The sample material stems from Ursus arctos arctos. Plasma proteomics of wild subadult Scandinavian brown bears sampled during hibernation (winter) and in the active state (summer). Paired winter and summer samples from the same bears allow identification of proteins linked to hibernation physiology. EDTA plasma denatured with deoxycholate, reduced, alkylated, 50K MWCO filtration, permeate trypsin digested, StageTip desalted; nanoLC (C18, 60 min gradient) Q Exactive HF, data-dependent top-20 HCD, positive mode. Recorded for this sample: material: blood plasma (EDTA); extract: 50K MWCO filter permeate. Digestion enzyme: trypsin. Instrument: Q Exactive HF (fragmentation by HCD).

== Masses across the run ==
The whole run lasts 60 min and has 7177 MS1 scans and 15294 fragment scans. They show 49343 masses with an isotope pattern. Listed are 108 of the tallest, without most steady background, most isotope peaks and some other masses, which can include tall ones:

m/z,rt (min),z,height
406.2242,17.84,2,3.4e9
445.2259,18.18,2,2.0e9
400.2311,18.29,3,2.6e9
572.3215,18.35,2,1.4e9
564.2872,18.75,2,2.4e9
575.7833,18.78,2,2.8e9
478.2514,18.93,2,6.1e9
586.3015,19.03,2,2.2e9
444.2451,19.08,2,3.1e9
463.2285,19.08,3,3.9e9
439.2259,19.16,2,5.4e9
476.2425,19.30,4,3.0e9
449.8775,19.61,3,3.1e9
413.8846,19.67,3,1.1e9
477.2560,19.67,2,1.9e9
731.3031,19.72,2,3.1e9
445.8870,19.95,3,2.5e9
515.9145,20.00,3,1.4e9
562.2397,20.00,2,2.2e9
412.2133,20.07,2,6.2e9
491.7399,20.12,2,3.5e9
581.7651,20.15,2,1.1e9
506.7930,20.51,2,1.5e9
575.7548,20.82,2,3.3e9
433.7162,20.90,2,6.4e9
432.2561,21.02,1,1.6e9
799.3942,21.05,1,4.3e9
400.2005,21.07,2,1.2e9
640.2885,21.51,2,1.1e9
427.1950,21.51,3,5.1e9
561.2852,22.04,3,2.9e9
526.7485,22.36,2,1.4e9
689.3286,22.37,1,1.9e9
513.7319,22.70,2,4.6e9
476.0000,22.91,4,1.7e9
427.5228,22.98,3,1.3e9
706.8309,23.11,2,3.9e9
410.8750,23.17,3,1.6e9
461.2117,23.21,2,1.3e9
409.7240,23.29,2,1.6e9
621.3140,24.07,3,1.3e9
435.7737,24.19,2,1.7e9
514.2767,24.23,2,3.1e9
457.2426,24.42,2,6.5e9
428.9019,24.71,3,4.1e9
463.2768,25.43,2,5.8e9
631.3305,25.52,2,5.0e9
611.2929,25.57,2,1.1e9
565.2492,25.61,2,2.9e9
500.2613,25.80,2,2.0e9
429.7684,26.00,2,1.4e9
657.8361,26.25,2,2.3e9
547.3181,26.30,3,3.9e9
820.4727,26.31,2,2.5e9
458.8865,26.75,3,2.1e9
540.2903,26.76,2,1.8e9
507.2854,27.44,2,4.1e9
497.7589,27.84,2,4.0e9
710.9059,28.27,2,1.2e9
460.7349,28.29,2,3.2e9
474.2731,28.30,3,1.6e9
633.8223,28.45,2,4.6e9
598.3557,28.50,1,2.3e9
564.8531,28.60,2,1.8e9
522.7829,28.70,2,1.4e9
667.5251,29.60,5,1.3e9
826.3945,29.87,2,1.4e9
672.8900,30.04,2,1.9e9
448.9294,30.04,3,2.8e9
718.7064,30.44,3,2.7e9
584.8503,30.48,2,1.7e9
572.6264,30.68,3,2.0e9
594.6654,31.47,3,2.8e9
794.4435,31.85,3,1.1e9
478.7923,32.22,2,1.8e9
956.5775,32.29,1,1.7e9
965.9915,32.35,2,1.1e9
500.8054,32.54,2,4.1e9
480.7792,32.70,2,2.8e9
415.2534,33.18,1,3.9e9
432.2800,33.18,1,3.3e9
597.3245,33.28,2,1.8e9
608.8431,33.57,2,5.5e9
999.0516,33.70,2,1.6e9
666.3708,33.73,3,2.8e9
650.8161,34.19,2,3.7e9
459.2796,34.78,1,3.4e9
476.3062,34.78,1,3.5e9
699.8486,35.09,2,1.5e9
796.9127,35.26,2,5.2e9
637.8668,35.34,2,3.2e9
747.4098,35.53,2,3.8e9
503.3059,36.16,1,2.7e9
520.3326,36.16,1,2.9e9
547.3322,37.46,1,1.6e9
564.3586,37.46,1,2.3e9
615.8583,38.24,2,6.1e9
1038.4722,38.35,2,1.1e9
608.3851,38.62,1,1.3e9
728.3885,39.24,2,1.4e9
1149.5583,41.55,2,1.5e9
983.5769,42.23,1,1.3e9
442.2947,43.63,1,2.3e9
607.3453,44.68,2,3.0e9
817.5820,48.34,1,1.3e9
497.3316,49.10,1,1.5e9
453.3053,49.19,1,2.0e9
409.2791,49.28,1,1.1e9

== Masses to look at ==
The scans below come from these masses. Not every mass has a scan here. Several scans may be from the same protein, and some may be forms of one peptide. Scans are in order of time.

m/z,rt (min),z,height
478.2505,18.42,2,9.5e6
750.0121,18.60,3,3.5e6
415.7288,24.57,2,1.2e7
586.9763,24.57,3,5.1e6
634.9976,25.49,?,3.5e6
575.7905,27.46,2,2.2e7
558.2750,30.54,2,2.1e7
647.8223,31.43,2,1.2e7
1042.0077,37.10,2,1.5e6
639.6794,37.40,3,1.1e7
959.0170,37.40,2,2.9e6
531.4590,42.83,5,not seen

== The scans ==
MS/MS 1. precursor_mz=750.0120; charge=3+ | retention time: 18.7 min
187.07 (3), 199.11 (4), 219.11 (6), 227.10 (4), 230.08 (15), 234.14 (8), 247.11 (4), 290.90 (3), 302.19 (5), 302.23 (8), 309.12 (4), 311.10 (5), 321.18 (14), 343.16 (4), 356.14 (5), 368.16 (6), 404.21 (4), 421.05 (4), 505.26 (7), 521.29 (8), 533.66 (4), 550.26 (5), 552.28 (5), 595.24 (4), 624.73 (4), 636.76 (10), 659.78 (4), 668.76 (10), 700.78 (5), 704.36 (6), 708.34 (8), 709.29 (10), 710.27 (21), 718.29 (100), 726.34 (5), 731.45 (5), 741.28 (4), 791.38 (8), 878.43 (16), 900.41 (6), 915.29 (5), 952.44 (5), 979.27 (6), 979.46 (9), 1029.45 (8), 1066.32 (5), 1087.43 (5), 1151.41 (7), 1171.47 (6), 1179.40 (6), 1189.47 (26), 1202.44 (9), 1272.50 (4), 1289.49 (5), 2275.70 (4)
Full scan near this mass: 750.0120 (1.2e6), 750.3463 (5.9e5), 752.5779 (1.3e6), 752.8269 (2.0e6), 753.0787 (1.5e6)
Candidate peptides:
* TEHLASSPEESTTSSAQTQEK | high, 99%
Protein: Thiol proteinase inhibitor (KNG1, A0A384D9F9, Ursus maritimus)
Ion assignments: 368.16 -> b3 | 404.21 -> y3 | 505.26 -> y4 | 552.28 -> b5 | 704.36 -> y6 | 708.34 -> b7-18 | 726.34 -> b7 | 791.38 -> y7 | 878.43 -> y8 | 952.44 -> b9 | 979.46 -> y9

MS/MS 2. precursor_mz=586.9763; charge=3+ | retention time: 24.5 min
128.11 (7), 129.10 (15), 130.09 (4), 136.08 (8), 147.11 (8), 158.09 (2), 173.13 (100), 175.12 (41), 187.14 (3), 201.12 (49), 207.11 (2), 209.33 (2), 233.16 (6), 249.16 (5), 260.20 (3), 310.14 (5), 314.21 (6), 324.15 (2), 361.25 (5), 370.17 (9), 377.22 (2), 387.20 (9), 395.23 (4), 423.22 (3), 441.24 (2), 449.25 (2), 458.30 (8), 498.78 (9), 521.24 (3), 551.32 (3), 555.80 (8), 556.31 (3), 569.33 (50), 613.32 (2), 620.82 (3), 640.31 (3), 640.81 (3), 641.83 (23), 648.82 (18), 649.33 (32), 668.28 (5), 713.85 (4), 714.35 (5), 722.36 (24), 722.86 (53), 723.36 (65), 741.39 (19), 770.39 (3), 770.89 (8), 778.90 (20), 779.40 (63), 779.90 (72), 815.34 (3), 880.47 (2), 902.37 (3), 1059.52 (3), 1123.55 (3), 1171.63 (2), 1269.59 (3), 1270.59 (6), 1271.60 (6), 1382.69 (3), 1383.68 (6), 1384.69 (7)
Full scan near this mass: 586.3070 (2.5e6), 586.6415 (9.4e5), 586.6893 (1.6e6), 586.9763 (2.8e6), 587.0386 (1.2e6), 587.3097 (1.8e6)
Candidate peptides:
* TVIYGDNVRPSGIPDR | medium, 75%
Ion assignments: 136.08 -> Y immonium | 158.09 -> y1-17 | 173.13 -> a2 | 175.12 -> y1 | 201.12 -> b2 | 314.21 -> b3 | 370.17 -> y3-17 | 387.20 -> y3 | 449.25 -> y8^2+ | 498.78 -> y9^2+ | 555.80 -> y10^2+ | 613.32 -> y11^2+ | 641.83 -> y12^2+ | 649.33 -> b6 | 723.36 -> y13^2+ | 741.39 -> y7 | 770.89 -> y14-18^2+ | 779.90 -> y14^2+

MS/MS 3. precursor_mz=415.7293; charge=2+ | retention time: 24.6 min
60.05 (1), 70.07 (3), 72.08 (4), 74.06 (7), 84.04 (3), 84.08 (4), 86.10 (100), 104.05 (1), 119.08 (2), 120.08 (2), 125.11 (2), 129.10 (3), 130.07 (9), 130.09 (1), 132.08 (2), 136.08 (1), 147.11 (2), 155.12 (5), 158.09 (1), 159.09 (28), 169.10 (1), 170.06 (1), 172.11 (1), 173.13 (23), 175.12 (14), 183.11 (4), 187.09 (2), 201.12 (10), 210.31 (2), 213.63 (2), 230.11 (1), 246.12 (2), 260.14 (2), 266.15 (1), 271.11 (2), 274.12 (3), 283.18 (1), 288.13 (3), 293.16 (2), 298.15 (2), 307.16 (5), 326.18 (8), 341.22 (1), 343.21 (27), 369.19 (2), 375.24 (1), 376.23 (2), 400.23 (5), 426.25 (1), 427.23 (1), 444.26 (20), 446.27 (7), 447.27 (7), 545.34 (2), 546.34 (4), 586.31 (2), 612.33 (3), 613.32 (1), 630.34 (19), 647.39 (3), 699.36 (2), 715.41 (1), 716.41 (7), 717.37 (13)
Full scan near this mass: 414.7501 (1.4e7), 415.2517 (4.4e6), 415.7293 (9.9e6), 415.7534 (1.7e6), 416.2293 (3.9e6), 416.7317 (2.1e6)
Candidate peptides:
* LSWTPAR | high, 99%
Protein: a variant or close relative of Ig-like domain-containing protein (A0A452R730, Ursus americanus)
Ion assignments: 60.05 -> S immonium | 70.07 -> P immonium | 74.06 -> T immonium | 86.10 -> L/I immonium | 158.09 -> y1-17 | 159.09 -> W immonium | 169.10 -> int. PA | 173.13 -> a2 | 175.12 -> y1 | 183.11 -> b2-18 | 201.12 -> b2 | 213.63 -> y4-18^2+ | 246.12 -> int. SW-28 | 260.14 -> int. WT-28 | 274.12 -> int. SW | 288.13 -> int. WT | 307.16 -> y5-17^2+ | 326.18 -> y3-17 | 343.21 -> y3 | 369.19 -> b3-18 | 426.25 -> y4-18 | 427.23 -> y4-17 | 444.26 -> y4 | 612.33 -> y5-18 | 630.34 -> y5 | 699.36 -> y6-18 | 717.37 -> y6

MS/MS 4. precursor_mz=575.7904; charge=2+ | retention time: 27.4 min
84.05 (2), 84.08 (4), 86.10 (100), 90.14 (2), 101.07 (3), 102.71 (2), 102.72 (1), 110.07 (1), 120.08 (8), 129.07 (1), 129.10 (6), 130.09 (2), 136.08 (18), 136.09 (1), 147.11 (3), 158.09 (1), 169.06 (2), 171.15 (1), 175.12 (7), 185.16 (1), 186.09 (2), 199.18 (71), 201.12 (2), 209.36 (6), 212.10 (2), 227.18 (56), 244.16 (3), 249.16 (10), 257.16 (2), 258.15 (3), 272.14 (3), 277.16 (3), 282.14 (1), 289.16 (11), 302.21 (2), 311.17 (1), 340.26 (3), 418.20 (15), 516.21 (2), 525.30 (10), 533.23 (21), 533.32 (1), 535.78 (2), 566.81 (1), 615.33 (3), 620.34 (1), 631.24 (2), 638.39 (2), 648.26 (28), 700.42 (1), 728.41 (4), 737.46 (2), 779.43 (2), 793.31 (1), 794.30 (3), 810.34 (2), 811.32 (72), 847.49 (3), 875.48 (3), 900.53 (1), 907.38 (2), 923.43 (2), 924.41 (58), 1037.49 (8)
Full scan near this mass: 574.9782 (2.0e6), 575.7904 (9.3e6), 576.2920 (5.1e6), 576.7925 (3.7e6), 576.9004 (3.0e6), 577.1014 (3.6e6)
Candidate peptides:
* LLIYN[+0.9840]DENR | high, 99%
Protein: Ig-like domain-containing protein (A0A452QJG8, Ursus americanus)
Ion assignments: 84.05 -> E-18 immonium | 86.10 -> L/I immonium | 136.08 -> Y immonium | 158.09 -> y1-17 | 175.12 -> y1 | 199.18 -> a2 | 227.18 -> b2 | 249.16 -> int. IY-28 | 272.14 -> y2-17 | 277.16 -> int. IY | 289.16 -> y2 | 340.26 -> b3 | 418.20 -> y3 | 516.21 -> y4-17 | 533.23 -> y4 | 648.26 -> y5 | 793.31 -> y6-18 | 794.30 -> y6-17 | 811.32 -> y6 | 907.38 -> y7-17 | 924.41 -> y7 | 1037.49 -> y8

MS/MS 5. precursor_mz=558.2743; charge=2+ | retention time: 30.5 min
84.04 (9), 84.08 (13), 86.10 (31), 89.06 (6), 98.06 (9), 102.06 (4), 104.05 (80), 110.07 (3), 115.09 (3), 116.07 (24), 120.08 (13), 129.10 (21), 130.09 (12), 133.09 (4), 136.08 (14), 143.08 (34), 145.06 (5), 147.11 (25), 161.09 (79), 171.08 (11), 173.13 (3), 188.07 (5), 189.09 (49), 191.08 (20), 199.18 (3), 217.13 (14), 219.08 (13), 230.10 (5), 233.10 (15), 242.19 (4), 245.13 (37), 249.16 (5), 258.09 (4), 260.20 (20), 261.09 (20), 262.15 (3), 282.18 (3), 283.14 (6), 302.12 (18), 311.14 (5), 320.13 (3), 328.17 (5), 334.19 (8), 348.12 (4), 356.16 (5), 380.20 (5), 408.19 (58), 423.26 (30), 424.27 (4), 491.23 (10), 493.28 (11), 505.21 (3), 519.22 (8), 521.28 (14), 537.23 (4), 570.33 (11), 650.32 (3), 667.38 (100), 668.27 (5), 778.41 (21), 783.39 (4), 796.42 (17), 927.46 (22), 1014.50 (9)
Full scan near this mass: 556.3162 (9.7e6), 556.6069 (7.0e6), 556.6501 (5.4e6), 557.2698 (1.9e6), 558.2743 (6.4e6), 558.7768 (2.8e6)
Candidate peptides:
* TSMEPFYLK | high, 99%
Protein: Serpin family G member 1 (SERPING1, A0A452R6N4, Ursus americanus)
Ion assignments: 84.04 -> E-18 immonium | 84.08 -> K-17 immonium | 86.10 -> L/I immonium | 102.06 -> E immonium | 104.05 -> M immonium | 120.08 -> F immonium | 129.10 -> y1-18 | 130.09 -> y1-17 | 136.08 -> Y immonium | 147.11 -> y1 | 161.09 -> a2 | 171.08 -> b2-18 | 189.09 -> b2 | 191.08 -> int. SM-28 | 217.13 -> int. PF-28 | 219.08 -> int. SM | 233.10 -> int. ME-28 | 242.19 -> y2-18 | 245.13 -> int. PF | 260.20 -> y2 | 261.09 -> int. ME | 283.14 -> int. FY-28 | 302.12 -> b3-18 | 311.14 -> int. FY | 320.13 -> b3 | 334.19 -> y5^2+ | 348.12 -> int. SME | 408.19 -> int. PFY | 423.26 -> y3 | 505.21 -> int. MEPF | 521.28 -> int. PFYL | 537.23 -> int. EPFY | 570.33 -> y4 | 667.38 -> y5 | 778.41 -> y6-18 | 796.42 -> y6 | 927.46 -> y7 | 1014.50 -> y8

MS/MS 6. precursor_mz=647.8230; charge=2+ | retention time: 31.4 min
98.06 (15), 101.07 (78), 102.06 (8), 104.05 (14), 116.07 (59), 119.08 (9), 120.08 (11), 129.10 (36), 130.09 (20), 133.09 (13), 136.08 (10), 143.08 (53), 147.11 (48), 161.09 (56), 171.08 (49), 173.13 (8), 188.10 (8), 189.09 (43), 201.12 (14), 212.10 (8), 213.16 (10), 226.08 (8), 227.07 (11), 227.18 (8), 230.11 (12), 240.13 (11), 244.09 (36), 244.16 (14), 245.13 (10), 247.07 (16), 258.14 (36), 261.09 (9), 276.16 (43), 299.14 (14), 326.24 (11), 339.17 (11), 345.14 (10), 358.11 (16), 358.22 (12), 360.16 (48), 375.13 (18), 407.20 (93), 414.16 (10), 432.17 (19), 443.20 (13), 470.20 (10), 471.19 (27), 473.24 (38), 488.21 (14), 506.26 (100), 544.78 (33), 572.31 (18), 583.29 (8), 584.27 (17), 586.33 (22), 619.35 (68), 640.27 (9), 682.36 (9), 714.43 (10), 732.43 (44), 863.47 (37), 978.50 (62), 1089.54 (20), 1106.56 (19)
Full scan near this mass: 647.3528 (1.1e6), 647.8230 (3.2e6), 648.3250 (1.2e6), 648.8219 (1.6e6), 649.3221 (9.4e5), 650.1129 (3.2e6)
Candidate peptides:
* STQDMLIVMEK | high, 99%
Protein: Serpin family G member 1 (SERPING1, A0A452R6N4, Ursus americanus)
Ion assignments: 101.07 -> Q immonium | 102.06 -> E immonium | 104.05 -> M immonium | 129.10 -> y1-18 | 130.09 -> y1-17 | 147.11 -> y1 | 161.09 -> a2 | 171.08 -> b2-18 | 189.09 -> b2 | 212.10 -> int. TQ-18 | 213.16 -> int. IV | 227.18 -> int. LI | 230.11 -> int. TQ | 244.09 -> int. QD | 245.13 -> int. ML | 247.07 -> int. DM | 258.14 -> y2-18 | 261.09 -> int. ME | 276.16 -> y2 | 299.14 -> b3-18 | 326.24 -> int. LIV | 345.14 -> int. TQD | 358.22 -> int. MLI | 360.16 -> int. DML | 375.13 -> int. QDM | 407.20 -> y3 | 414.16 -> b4-18 | 432.17 -> b4 | 473.24 -> int. DMLI | 506.26 -> y4 | 544.78 -> y9-18^2+ | 619.35 -> y5 | 714.43 -> y6-18 | 732.43 -> y6 | 863.47 -> y7 | 978.50 -> y8 | 1089.54 -> y9-17 | 1106.56 -> y9

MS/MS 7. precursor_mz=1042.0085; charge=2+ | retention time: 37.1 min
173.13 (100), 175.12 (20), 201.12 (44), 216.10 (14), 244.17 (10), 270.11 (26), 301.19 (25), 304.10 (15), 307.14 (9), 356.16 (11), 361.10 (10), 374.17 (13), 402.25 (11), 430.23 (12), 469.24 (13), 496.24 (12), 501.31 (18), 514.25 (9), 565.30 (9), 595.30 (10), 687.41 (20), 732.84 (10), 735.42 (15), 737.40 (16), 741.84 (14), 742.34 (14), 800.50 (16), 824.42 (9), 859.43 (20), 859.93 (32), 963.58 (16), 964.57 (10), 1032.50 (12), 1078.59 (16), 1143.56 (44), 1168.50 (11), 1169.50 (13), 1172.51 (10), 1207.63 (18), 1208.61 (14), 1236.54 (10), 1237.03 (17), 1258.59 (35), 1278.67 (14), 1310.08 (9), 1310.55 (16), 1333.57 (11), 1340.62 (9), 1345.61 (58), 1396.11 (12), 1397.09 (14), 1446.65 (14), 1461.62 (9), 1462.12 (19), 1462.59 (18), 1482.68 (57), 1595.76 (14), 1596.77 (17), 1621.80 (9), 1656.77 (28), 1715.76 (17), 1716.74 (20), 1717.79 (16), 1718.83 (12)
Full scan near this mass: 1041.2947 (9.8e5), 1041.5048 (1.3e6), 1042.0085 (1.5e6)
Candidate peptides:
* ASQSLLHSN[+0.9840]GNTYLSWFR picked at isotope +1 | medium, 75%
Protein: Ig-like domain-containing protein (A0A452TSE4, Ursus maritimus), if the peptide is right
Ion assignments: 175.12 -> y1 | 270.11 -> b3-17 | 356.16 -> b4-18 | 374.17 -> b4 | 469.24 -> b5-18 | 595.30 -> y4 | 732.84 -> y12-18^2+ | 737.40 -> b7 | 741.84 -> y12^2+ | 742.34 -> y12^2+ isotope | 824.42 -> b8 | 1032.50 -> precursor-18^2+ | 1143.56 -> y9 | 1258.59 -> y10 | 1345.61 -> y11 | 1482.68 -> y12 | 1595.76 -> y13 | 1596.77 -> y13 isotope

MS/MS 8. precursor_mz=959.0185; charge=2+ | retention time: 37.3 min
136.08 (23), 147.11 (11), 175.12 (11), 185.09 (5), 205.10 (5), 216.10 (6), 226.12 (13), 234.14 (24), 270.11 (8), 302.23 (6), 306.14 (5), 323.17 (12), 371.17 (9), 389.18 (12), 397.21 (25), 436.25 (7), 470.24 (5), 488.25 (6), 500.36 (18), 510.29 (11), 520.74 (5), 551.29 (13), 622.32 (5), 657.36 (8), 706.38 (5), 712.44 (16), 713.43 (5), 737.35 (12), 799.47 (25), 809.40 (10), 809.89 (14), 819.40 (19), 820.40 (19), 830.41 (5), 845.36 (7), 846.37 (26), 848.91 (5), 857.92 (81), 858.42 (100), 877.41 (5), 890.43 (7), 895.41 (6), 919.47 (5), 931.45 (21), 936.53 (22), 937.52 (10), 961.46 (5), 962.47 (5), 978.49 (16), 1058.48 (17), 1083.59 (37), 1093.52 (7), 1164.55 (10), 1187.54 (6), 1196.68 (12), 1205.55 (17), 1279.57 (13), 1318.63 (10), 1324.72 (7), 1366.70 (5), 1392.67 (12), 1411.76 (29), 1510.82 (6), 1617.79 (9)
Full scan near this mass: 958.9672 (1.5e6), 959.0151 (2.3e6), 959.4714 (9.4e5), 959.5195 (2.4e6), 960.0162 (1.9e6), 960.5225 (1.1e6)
Candidate peptides:
* GFTTVSQIFHSPDLVIR | high, 99%
Protein: Serpin family G member 1 (SERPING1, A0A452R6N4, Ursus americanus)
Ion assignments: 175.12 -> y1 | 205.10 -> b2 | 306.14 -> b3 | 389.18 -> b4-18 | 488.25 -> b5-18 | 500.36 -> y4 | 706.38 -> y12^2+ | 712.44 -> y6 | 799.47 -> y7 | 936.53 -> y8 | 1083.59 -> y9 | 1196.68 -> y10 | 1324.72 -> y11 | 1411.76 -> y12 | 1510.82 -> y13

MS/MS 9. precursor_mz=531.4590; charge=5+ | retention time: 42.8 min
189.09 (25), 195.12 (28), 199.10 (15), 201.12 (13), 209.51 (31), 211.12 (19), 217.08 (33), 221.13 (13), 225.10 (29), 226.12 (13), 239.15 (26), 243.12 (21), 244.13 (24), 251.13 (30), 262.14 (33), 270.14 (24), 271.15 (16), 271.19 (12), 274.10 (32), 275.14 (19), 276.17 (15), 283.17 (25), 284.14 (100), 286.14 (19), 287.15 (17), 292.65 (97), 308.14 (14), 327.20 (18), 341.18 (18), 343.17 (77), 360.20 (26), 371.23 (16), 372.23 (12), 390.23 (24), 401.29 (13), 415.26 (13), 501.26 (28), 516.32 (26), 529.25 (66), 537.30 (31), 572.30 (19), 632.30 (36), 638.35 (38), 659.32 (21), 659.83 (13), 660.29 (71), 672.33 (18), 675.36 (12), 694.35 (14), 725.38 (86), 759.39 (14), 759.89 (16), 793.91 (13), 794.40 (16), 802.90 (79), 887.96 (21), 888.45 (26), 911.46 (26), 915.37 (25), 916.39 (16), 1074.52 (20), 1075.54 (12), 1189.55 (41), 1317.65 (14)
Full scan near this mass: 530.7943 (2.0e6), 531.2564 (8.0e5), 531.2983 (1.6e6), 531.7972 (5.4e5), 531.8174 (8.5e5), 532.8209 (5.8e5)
Candidate peptides: unassigned

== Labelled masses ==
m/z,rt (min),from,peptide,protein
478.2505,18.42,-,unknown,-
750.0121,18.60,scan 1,TEHLASSPEESTTSSAQTQEK,KNG1
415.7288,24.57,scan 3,LSWTPAR,a variant or close relative of Ig-like domain-containing protein (A0A452R730)
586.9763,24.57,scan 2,TVIYGDNVRPSGIPDR (uncertain),-
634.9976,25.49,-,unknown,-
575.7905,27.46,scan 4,LLIYN[+0.9840]DENR,Ig-like domain-containing protein (A0A452QJG8)
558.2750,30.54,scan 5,TSMEPFYLK,SERPING1
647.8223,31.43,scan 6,STQDMLIVMEK,SERPING1
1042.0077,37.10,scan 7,ASQSLLHSN[+0.9840]GNTYLSWFR picked at isotope +1 (uncertain),"Ig-like domain-containing protein (A0A452TSE4), if the peptide is right"
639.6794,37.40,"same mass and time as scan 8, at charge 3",GFTTVSQIFHSPDLVIR,SERPING1
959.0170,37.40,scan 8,GFTTVSQIFHSPDLVIR,SERPING1
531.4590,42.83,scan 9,unknown,-

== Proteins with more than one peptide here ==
- Scans 5, 6 and 8: 3 peptides of Serpin family G member 1 (SERPING1, A0A452R6N4, Ursus americanus). These scans cover residues 218-234, 320-328 and 417-427 of its 512 residues.